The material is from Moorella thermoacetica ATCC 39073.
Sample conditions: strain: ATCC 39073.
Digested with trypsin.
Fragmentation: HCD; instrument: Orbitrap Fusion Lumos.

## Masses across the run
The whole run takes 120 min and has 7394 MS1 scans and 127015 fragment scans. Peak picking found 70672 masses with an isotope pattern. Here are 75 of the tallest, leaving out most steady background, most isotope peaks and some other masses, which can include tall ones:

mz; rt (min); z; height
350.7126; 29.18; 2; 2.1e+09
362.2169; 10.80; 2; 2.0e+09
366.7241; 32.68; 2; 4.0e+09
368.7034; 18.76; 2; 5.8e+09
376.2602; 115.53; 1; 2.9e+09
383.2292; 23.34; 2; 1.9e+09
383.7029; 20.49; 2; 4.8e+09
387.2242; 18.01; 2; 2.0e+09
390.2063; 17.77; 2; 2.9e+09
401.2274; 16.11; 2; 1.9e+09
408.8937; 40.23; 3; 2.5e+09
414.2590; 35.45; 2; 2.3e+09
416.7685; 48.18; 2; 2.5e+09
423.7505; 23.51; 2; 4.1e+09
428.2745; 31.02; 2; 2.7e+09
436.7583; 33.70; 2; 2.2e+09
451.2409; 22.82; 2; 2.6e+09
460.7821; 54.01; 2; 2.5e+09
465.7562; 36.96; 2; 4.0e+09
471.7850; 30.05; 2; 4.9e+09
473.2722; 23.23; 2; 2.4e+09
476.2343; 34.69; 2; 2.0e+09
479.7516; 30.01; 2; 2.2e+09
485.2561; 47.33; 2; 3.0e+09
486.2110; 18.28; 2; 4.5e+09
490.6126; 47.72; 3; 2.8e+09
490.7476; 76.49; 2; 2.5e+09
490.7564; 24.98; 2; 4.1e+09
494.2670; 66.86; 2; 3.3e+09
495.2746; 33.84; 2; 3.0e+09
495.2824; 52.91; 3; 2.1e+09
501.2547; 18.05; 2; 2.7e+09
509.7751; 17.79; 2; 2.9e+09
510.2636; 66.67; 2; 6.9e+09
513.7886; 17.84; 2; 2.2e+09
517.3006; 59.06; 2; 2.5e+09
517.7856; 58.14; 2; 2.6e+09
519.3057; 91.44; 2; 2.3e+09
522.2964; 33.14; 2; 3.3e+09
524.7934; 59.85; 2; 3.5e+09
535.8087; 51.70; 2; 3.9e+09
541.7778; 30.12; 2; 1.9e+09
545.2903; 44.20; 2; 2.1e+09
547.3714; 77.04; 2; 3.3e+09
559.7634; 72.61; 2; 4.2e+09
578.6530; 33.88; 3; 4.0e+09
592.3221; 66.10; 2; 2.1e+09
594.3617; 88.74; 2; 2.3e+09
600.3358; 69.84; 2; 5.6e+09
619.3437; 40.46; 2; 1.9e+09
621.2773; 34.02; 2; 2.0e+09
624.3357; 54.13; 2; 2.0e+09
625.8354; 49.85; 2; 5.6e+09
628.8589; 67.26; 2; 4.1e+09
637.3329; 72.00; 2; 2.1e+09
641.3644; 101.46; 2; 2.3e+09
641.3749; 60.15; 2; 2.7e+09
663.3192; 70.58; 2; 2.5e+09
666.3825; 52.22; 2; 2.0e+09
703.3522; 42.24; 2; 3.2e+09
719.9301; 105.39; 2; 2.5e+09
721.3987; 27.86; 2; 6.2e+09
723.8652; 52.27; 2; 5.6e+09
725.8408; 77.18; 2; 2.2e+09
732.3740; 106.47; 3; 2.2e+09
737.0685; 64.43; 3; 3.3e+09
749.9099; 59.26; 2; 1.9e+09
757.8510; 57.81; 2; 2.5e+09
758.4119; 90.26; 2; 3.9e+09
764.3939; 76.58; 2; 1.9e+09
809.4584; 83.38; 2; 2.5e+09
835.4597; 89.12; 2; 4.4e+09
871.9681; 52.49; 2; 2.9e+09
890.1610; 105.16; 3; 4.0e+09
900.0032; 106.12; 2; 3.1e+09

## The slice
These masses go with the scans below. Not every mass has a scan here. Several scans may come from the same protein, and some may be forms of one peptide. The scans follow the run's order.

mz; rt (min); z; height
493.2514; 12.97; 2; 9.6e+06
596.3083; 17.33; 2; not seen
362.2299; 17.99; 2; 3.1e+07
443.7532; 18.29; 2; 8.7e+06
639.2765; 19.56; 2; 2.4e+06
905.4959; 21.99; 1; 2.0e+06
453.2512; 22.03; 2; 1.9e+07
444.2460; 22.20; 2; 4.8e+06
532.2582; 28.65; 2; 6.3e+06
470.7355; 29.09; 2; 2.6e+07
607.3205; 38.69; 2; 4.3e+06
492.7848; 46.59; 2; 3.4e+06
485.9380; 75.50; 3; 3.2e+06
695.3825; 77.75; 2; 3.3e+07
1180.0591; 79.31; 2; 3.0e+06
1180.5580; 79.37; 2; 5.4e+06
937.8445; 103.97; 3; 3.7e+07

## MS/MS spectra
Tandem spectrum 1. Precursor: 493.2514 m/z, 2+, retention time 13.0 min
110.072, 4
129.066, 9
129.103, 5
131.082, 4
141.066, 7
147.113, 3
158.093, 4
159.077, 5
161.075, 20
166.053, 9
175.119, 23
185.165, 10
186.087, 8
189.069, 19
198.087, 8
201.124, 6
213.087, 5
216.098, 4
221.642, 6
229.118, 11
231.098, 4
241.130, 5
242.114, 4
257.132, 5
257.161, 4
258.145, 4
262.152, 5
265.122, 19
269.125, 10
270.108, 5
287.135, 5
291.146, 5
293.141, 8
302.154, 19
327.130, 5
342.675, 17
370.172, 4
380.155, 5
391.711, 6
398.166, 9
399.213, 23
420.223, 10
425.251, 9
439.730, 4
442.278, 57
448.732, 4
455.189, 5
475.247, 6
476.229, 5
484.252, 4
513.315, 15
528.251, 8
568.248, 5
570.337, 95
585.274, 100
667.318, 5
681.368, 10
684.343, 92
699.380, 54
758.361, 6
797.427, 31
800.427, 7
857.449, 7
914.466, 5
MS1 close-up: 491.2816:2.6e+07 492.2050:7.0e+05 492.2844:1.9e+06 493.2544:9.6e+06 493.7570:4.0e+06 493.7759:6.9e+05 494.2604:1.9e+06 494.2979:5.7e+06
Peptide matches:
  GMIVGEHSR | high
Ions assigned: 110.072 -> immonium H | 158.093 -> y1-NH3 | 161.075 -> a2 | 175.119 -> y1 | 189.069 -> b2 | 262.152 -> y2 | 293.141 -> y5^2 | 302.154 -> b3 | 342.675 -> y6^2 | 399.213 -> y3 | 528.251 -> y4 | 568.248 -> y5-NH3 | 585.274 -> y5 | 667.318 -> y6-NH3 | 684.343 -> y6 | 797.427 -> y7

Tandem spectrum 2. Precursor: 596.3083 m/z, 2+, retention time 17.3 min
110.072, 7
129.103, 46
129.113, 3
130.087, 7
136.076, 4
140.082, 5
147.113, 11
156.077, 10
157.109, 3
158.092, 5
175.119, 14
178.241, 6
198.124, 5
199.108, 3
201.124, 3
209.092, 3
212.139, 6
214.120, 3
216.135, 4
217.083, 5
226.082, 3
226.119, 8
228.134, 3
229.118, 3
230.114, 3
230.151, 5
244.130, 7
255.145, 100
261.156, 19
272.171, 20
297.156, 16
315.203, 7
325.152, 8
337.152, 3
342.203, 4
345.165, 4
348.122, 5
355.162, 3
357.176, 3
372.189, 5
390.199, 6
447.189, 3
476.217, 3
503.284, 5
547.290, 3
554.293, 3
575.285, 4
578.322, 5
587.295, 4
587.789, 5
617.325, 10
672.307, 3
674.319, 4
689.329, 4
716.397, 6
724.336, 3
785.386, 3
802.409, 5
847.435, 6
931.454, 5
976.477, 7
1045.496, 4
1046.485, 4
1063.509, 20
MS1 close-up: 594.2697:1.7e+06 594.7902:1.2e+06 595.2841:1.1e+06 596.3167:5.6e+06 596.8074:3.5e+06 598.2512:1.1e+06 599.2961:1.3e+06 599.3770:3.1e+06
Peptide matches:
  KSEMVNLENK | very high
Ions assigned: 129.103 -> y1-H2O | 130.087 -> y1-NH3 | 147.113 -> y1 | 198.124 -> b2-H2O | 199.108 -> b2-NH3 | 216.135 -> b2 | 244.130 -> y2-NH3 | 261.156 -> y2 | 345.165 -> b6^2 | 348.122 -> int. SEM | 357.176 -> int. NLE | 372.189 -> y3-H2O | 390.199 -> y3 | 447.189 -> int. SEMV | 476.217 -> b4 | 503.284 -> y4 | 547.290 -> a5 | 575.285 -> b5 | 587.295 -> p-H2O^2 | 587.789 -> p-NH3^2 | 617.325 -> y5 | 672.307 -> b6-NH3 | 689.329 -> b6 | 716.397 -> y6 | 785.386 -> b7-NH3 | 802.409 -> b7 | 847.435 -> y7 | 931.454 -> b8 | 976.477 -> y8 | 1045.496 -> b9 | 1046.485 -> y9-NH3 | 1063.509 -> y9

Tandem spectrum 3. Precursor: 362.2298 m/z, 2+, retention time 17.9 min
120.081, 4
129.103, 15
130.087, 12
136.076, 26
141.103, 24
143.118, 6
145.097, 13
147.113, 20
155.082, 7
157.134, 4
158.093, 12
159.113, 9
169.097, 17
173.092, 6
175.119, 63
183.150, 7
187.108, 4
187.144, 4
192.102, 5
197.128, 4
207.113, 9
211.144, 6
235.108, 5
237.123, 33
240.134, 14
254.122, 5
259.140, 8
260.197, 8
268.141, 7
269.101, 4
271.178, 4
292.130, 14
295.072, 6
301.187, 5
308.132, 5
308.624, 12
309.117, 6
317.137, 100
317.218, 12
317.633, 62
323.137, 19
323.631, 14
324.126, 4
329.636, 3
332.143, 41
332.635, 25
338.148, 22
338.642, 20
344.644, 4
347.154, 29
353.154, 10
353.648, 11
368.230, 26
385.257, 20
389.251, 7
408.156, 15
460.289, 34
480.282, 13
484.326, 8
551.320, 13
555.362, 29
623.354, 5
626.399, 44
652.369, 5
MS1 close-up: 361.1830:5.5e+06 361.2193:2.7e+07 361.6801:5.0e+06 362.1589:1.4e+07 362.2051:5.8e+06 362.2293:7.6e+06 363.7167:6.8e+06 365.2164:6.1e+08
Peptide matches:
  PAAVPLR | very high
Ions assigned: 141.103 -> a2 | 158.093 -> y1-NH3 | 169.097 -> b2 | 175.119 -> y1 | 240.134 -> b3 | 271.178 -> y2-NH3 | 368.230 -> y3-NH3 | 385.257 -> y3 | 484.326 -> y4 | 555.362 -> y5 | 626.399 -> y6

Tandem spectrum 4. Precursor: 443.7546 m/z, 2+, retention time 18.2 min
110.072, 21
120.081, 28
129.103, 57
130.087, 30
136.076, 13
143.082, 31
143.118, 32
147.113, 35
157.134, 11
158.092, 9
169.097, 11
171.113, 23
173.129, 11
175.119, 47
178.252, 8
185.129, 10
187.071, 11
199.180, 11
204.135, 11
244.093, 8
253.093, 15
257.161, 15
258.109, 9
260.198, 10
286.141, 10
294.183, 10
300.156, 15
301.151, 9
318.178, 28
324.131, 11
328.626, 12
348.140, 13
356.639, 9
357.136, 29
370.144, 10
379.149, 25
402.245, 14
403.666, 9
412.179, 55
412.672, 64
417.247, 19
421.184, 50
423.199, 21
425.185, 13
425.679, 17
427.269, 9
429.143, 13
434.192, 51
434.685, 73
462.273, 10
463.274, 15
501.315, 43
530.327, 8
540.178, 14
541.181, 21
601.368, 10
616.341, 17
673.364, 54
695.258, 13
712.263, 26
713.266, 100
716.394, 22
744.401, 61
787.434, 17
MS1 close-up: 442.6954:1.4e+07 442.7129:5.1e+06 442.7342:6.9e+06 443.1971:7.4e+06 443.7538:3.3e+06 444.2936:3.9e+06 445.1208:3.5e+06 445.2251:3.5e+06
Peptide matches:
  VADALVNGK | very high
Ions assigned: 129.103 -> y1-H2O | 130.087 -> y1-NH3 | 143.118 -> a2 | 147.113 -> y1 | 171.113 -> b2 | 204.135 -> y2 | 286.141 -> b3 | 301.151 -> y3-NH3 | 318.178 -> y3 | 417.247 -> y4 | 530.327 -> y5 | 601.368 -> y6 | 716.394 -> y7 | 787.434 -> y8

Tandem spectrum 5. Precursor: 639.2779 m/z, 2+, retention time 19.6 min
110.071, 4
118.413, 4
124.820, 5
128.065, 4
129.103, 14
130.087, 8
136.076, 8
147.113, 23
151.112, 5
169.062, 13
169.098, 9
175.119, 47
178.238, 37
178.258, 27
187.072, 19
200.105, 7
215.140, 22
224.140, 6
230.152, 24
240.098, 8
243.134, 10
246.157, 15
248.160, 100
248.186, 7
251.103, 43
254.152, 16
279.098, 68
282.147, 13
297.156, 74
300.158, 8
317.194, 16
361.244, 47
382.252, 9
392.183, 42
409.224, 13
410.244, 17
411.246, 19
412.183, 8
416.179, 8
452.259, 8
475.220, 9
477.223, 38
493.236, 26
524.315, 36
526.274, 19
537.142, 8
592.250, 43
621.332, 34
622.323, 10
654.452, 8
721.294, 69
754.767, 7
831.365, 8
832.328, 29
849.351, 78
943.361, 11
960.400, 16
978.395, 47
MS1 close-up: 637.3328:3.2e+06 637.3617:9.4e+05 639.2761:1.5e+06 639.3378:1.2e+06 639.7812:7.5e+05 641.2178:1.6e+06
Peptide matches:
  EGLEQEDC(cam)AAR | very high
Ions assigned: 169.062 -> b2-H2O | 175.119 -> y1 | 187.072 -> b2 | 246.157 -> y2 | 282.147 -> b3-H2O | 300.158 -> b3 | 317.194 -> y3 | 416.179 -> y7-H2O^2 | 477.223 -> y4 | 592.250 -> y5 | 721.294 -> y6 | 832.328 -> y7-NH3 | 849.351 -> y7 | 978.395 -> y8

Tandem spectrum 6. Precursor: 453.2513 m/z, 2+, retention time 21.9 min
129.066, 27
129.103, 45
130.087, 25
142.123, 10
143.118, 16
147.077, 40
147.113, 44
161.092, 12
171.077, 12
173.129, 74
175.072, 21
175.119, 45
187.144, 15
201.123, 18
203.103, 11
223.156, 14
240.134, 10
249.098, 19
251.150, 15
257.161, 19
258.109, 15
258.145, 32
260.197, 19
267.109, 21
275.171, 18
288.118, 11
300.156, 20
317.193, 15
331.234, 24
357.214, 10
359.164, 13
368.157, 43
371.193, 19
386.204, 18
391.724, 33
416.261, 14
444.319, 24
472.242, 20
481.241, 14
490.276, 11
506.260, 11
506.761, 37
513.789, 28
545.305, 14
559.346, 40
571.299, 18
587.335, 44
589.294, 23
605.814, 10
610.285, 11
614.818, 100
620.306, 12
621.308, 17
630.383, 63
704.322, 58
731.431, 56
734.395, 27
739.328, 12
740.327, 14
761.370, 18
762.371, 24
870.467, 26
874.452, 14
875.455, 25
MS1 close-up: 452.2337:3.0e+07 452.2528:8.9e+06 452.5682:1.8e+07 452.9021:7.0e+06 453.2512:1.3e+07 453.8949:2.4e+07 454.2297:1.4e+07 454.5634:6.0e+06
Peptide matches:
  SSTADIAIK | very high
Ions assigned: 129.103 -> y1-H2O | 130.087 -> y1-NH3 | 147.077 -> a2 | 147.113 -> y1 | 175.072 -> b2 | 258.109 -> b3-H2O | 260.197 -> y2 | 288.118 -> int. TAD | 300.156 -> int. ADI | 331.234 -> y3 | 357.214 -> y7-H2O^2 | 371.193 -> int. ADIA | 444.319 -> y4 | 559.346 -> y5 | 630.383 -> y6 | 731.431 -> y7

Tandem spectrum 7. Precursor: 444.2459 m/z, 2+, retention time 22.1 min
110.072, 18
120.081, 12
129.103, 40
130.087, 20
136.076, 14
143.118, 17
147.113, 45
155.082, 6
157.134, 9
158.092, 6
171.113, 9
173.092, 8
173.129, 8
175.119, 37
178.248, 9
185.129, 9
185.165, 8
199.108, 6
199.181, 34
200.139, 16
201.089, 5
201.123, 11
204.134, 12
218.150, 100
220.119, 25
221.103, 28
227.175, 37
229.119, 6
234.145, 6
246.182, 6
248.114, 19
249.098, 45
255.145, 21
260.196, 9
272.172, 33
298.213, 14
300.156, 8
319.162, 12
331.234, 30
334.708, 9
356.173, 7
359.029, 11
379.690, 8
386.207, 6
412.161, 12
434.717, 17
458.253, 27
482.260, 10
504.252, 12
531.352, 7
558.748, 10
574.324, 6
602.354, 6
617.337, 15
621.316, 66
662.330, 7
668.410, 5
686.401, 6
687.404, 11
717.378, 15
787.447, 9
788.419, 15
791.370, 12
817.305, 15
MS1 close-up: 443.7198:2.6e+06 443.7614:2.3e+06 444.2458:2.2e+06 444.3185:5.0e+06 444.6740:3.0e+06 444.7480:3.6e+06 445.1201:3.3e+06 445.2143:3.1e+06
Relative to scan 4, the neutral mass is about 0.98 Da heavier. The peaks in common include scan 4's b2, y1 and y2. Shifted by that mass: that scan's y3 to 319.162, y6 to 602.354, y7 to 717.378, y8 to 788.419.
Peptide matches:
  VADALVN(deam)GK | high
Ions assigned: 129.103 -> y1-H2O | 130.087 -> y1-NH3 | 143.118 -> a2 | 147.113 -> y1 | 171.113 -> b2 | 204.134 -> y2 | 319.162 -> y3 | 602.354 -> y6 | 717.378 -> y7 | 788.419 -> y8

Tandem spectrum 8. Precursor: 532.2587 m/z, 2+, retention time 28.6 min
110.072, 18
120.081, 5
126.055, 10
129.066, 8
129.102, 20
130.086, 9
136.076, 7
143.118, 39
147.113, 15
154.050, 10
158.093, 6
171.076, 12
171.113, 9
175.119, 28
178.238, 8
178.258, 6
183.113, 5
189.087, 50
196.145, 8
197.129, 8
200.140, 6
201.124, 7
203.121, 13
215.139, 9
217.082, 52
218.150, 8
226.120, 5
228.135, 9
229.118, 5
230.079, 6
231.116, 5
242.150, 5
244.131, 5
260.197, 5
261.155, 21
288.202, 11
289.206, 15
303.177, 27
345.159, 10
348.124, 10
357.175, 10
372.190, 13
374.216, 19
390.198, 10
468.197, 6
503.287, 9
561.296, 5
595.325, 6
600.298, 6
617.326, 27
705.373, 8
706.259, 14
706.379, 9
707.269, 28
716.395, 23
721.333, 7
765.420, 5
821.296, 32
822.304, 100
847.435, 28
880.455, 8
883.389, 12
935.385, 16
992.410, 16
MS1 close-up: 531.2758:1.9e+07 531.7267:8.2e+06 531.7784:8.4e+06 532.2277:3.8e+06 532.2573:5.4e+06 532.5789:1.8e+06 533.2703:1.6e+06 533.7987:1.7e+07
Against scan 2, the neutral mass is about 128.10 Da lighter. Shared peaks include scan 2's y1, y2, y3, y4, y5, y6 and y7. Moved by the same mass: that scan's b4 to 348.124 (b3 here).
Peptide matches:
  SEMVNLENK | very high
Ions assigned: 129.102 -> y1-H2O | 130.086 -> y1-NH3 | 147.113 -> y1 | 189.087 -> a2 | 217.082 -> b2 | 244.131 -> y2-NH3 | 261.155 -> y2 | 345.159 -> int. MVN | 348.124 -> b3 | 357.175 -> int. NLE | 372.190 -> y3-H2O | 390.198 -> y3 | 503.287 -> y4 | 600.298 -> y5-NH3 | 617.326 -> y5 | 716.395 -> y6 | 847.435 -> y7

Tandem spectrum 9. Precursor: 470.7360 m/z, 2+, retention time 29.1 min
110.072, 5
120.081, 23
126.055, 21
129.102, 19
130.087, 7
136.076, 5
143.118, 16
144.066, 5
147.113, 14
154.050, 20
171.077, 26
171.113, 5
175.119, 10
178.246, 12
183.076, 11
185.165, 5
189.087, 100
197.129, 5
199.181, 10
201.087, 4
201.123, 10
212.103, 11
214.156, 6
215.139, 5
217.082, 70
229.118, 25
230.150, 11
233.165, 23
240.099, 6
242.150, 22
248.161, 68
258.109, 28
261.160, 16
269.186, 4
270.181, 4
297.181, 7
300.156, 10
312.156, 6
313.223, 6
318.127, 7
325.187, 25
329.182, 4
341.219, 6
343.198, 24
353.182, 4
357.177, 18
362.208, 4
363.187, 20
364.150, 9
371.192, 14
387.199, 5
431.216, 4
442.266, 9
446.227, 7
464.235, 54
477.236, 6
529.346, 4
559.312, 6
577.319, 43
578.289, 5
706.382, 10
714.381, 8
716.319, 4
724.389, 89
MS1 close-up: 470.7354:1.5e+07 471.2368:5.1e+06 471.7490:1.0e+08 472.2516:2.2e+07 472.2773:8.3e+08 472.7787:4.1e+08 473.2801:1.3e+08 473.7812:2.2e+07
Peptide matches:
  SEFLTDTK | very high
Ions assigned: 120.081 -> immonium F | 129.102 -> y1-H2O | 130.087 -> y1-NH3 | 147.113 -> y1 | 189.087 -> a2 | 197.129 -> int. LT-H2O | 215.139 -> int. LT | 217.082 -> b2 | 230.150 -> y2-H2O | 233.165 -> int. FL-CO | 248.161 -> y2 | 261.160 -> int. FL | 318.127 -> int. TDT | 362.208 -> int. FLT | 363.187 -> y3 | 364.150 -> b3 | 431.216 -> int. LTDT | 446.227 -> y4-H2O | 464.235 -> y4 | 477.236 -> b4 | 559.312 -> y5-H2O | 577.319 -> y5 | 706.382 -> y6-H2O | 724.389 -> y6

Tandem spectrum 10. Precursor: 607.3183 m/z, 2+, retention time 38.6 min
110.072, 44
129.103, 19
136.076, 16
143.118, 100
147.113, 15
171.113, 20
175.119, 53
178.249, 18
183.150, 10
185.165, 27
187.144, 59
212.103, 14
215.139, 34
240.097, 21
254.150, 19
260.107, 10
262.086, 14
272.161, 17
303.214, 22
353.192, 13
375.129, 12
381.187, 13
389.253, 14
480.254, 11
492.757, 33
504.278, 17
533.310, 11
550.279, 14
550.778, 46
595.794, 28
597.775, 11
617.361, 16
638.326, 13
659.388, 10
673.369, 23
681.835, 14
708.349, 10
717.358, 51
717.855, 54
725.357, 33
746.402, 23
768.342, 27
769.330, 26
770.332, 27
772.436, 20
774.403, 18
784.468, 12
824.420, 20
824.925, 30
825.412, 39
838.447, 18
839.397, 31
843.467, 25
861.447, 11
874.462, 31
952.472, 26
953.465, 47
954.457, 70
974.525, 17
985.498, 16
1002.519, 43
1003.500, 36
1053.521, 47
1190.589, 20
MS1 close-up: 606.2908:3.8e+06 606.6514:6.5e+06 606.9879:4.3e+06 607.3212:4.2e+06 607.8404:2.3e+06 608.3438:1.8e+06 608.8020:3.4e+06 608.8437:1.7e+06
Peptide matches:
  LPC(cam)AVAQEVAR | high
Ions assigned: 175.119 -> y1 | 183.150 -> a2 | 550.778 -> y10^2 | 673.369 -> y6 | 772.436 -> y7 | 843.467 -> y8 | 985.498 -> y9-H2O | 1003.500 -> y9
Another precursor seems to contribute: GITIATAHVEYETEKR/3 at m/z 606.65, with 171.113 -> b2 | 272.161 -> b3 | 303.214 -> y2 | 825.412 -> y6 | 954.457 -> y7 | 1053.521 -> y8 | 1190.589 -> y9

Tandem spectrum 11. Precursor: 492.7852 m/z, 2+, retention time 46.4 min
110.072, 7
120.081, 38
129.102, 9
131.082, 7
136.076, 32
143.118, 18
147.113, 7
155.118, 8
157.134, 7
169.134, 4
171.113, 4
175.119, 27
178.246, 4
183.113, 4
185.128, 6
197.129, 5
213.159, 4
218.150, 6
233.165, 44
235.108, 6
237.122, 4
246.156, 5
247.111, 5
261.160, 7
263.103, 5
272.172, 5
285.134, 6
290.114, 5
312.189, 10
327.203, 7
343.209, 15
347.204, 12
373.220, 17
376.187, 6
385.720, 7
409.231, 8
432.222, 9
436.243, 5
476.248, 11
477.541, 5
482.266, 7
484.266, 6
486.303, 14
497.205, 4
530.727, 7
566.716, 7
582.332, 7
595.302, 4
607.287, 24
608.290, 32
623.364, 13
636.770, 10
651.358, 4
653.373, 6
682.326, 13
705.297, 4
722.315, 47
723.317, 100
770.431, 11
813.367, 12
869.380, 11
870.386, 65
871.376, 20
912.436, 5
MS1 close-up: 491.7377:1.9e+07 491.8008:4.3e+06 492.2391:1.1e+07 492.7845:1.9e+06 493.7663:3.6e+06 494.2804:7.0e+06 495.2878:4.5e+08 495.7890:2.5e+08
Peptide matches:
  LTFHIPTR | very high
Ions assigned: 110.072 -> immonium H | 120.081 -> immonium F | 175.119 -> y1 | 197.129 -> b2-H2O | 312.189 -> y5^2 | 373.220 -> y3 | 385.720 -> y6^2 | 436.243 -> y7^2 | 486.303 -> y4 | 623.364 -> y5 | 770.431 -> y6
Another precursor seems to contribute: GSYALAVMSADHPR/3 at m/z 492.24, with 272.172 -> y2 | 409.231 -> y3 | 682.326 -> y6 | 813.367 -> y7 | 912.436 -> y8

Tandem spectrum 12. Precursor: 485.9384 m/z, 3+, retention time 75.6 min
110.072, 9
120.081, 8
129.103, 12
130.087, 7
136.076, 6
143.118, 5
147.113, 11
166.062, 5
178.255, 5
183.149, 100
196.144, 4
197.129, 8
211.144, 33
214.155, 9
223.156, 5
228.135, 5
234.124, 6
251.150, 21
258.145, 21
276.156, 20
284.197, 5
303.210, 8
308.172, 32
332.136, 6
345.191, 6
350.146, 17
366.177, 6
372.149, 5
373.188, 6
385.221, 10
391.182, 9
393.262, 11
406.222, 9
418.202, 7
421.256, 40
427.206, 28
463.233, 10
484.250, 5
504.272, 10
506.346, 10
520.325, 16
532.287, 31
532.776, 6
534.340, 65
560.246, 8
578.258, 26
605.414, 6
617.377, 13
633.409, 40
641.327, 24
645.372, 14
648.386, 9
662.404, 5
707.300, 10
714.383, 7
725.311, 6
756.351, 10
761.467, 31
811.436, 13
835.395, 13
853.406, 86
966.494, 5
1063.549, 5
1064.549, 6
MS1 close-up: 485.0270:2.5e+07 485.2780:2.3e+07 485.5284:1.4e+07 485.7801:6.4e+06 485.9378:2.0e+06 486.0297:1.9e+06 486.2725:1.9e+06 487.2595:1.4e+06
Peptide matches:
  RVEFLPGVTYFK | high
Ions assigned: 120.081 -> b2-NH3^2 | 129.103 -> y1-H2O | 130.087 -> y1-NH3 | 136.076 -> immonium Y | 147.113 -> y1 | 385.221 -> b3 | 406.222 -> y7^2 | 532.287 -> b4 | 617.377 -> a5 | 645.372 -> b5 | 714.383 -> y6 | 811.436 -> y7

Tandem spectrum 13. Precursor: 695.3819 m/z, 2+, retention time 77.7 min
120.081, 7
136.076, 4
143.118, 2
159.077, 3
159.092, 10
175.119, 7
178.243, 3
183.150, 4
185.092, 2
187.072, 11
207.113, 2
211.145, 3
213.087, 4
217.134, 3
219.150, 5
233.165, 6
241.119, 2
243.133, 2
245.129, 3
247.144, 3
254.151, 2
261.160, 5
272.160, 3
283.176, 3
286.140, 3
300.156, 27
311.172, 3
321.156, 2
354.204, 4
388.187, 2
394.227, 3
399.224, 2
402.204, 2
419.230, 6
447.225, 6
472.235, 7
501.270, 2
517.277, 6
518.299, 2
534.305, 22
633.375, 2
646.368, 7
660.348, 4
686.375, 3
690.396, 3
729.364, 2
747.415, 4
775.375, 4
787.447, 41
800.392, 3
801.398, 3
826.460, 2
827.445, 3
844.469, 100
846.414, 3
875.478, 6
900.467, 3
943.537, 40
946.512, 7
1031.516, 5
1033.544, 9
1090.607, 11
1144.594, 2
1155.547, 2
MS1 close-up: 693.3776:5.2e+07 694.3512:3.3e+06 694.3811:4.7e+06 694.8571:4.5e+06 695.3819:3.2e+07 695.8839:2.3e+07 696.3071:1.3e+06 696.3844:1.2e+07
Peptide matches:
  GELFVGPGVPVYR | very high
Ions assigned: 120.081 -> immonium F | 136.076 -> immonium Y | 159.077 -> a2 | 175.119 -> y1 | 187.072 -> b2 | 219.150 -> int. FV-CO | 233.165 -> int. LF-CO | 243.133 -> int. EL | 247.144 -> int. FV | 254.151 -> int. VGP | 261.160 -> int. LF | 272.160 -> a3 | 300.156 -> b3 | 311.172 -> int. VGPG | 321.156 -> y2-NH3 | 394.227 -> y7^2 | 419.230 -> a4 | 447.225 -> b4 | 517.277 -> y4-NH3 | 534.305 -> y4 | 633.375 -> y5 | 686.375 -> p-H2O^2 | 690.396 -> y6 | 787.447 -> y7 | 827.445 -> y8-NH3 | 844.469 -> y8 | 943.537 -> y9 | 1090.607 -> y10

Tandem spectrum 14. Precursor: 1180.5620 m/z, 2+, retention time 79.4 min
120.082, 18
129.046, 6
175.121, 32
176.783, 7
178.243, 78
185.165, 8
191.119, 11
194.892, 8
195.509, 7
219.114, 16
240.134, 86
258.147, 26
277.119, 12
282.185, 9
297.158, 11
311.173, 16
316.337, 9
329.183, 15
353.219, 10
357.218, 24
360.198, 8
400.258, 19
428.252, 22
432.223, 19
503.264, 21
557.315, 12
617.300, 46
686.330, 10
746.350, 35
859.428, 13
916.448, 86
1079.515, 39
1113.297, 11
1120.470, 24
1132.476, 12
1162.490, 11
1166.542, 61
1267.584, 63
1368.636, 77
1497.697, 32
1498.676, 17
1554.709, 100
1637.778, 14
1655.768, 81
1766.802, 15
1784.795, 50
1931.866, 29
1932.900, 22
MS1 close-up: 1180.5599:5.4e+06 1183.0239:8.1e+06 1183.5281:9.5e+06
Peptide matches:
  GSLVAFETGETTSYGLENAQER at M+1 | very high
Ions assigned: 120.082 -> immonium F | 175.121 -> y1 | 191.119 -> int. AF-CO | 219.114 -> int. AF | 240.134 -> b3-H2O | 258.147 -> b3 | 277.119 -> int. FE | 357.218 -> b4 | 400.258 -> a5 | 428.252 -> b5 | 432.223 -> y3 | 503.264 -> y4 | 557.315 -> b6-H2O | 617.300 -> y5 | 746.350 -> y6 | 859.428 -> y7 | 916.448 -> y8 | 1079.515 -> y9 | 1166.542 -> y10 | 1267.584 -> y11 | 1368.636 -> y12 | 1497.697 -> y13 | 1554.709 -> y14 | 1655.768 -> y15 | 1766.802 -> y16-H2O | 1784.795 -> y16 | 1931.866 -> y17

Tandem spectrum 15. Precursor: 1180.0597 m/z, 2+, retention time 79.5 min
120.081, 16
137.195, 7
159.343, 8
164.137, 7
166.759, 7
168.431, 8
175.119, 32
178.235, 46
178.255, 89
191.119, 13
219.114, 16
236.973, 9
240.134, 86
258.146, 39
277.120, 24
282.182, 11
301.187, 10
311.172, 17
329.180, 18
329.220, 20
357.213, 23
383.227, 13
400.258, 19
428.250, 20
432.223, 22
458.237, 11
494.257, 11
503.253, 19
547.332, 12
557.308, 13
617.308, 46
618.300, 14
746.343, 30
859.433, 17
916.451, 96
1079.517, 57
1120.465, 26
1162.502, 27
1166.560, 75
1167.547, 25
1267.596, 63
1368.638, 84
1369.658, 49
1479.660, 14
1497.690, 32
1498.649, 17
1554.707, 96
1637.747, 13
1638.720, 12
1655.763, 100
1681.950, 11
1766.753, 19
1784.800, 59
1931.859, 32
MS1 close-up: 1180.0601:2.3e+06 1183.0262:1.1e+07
Peptide matches:
  GSLVAFETGETTSYGLENAQER | very high
Ions assigned: 120.081 -> immonium F | 175.119 -> y1 | 191.119 -> int. AF-CO | 219.114 -> int. AF | 240.134 -> b3-H2O | 258.146 -> b3 | 277.120 -> int. FE | 329.220 -> a4 | 357.213 -> b4 | 400.258 -> a5 | 428.250 -> b5 | 432.223 -> y3 | 503.253 -> y4 | 557.308 -> b6-H2O | 617.308 -> y5 | 746.343 -> y6 | 859.433 -> y7 | 916.451 -> y8 | 1079.517 -> y9 | 1166.560 -> y10 | 1267.596 -> y11 | 1368.638 -> y12 | 1479.660 -> y13-H2O | 1497.690 -> y13 | 1554.707 -> y14 | 1637.747 -> y15-H2O | 1638.720 -> y15-NH3 | 1655.763 -> y15 | 1766.753 -> y16-H2O | 1784.800 -> y16 | 1931.859 -> y17

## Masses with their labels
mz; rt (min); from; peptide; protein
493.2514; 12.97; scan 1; GMIVGEHSR; bipA
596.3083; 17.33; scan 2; KSEMVNLENK; bipA
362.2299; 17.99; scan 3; PAAVPLR; Moth_1655
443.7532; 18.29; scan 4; VADALVNGK; Moth_1655
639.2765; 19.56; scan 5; EGLEQEDC(cam)AAR; Moth_1655
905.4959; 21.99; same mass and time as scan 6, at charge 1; SSTADIAIK; bipA
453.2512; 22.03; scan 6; SSTADIAIK; bipA
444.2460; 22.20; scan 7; VADALVN(deam)GK; Moth_1655
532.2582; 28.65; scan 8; SEMVNLENK; bipA
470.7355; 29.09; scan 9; SEFLTDTK; bipA
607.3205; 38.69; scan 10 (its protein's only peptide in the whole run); LPC(cam)AVAQEVAR; Uncharacterized protein (A0AAC9HJX4) (rests on one peptide)
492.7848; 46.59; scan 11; LTFHIPTR; bipA
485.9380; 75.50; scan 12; RVEFLPGVTYFK; Moth_1655
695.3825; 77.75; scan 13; GELFVGPGVPVYR; bipA
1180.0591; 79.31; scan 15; GSLVAFETGETTSYGLENAQER; bipA
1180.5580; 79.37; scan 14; GSLVAFETGETTSYGLENAQER at M+1; bipA
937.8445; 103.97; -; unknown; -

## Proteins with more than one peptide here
- Scans 1, 2, 6, 8, 9, 11, 13, 14 and 15: 8 peptides of Large ribosomal subunit assembly factor BipA (bipA, Q2RH95). These scans cover residues 424-433, 440-447, 454-461, 486-529 and 548-556 of its 592 residues.
- Scans 3, 4, 5, 7 and 12: 4 peptides of UPF0251 protein Moth_1655 (Moth_1655, Q2RHY2). These scans cover residues 9-27, 48-58 and 77-85 of its 149 residues.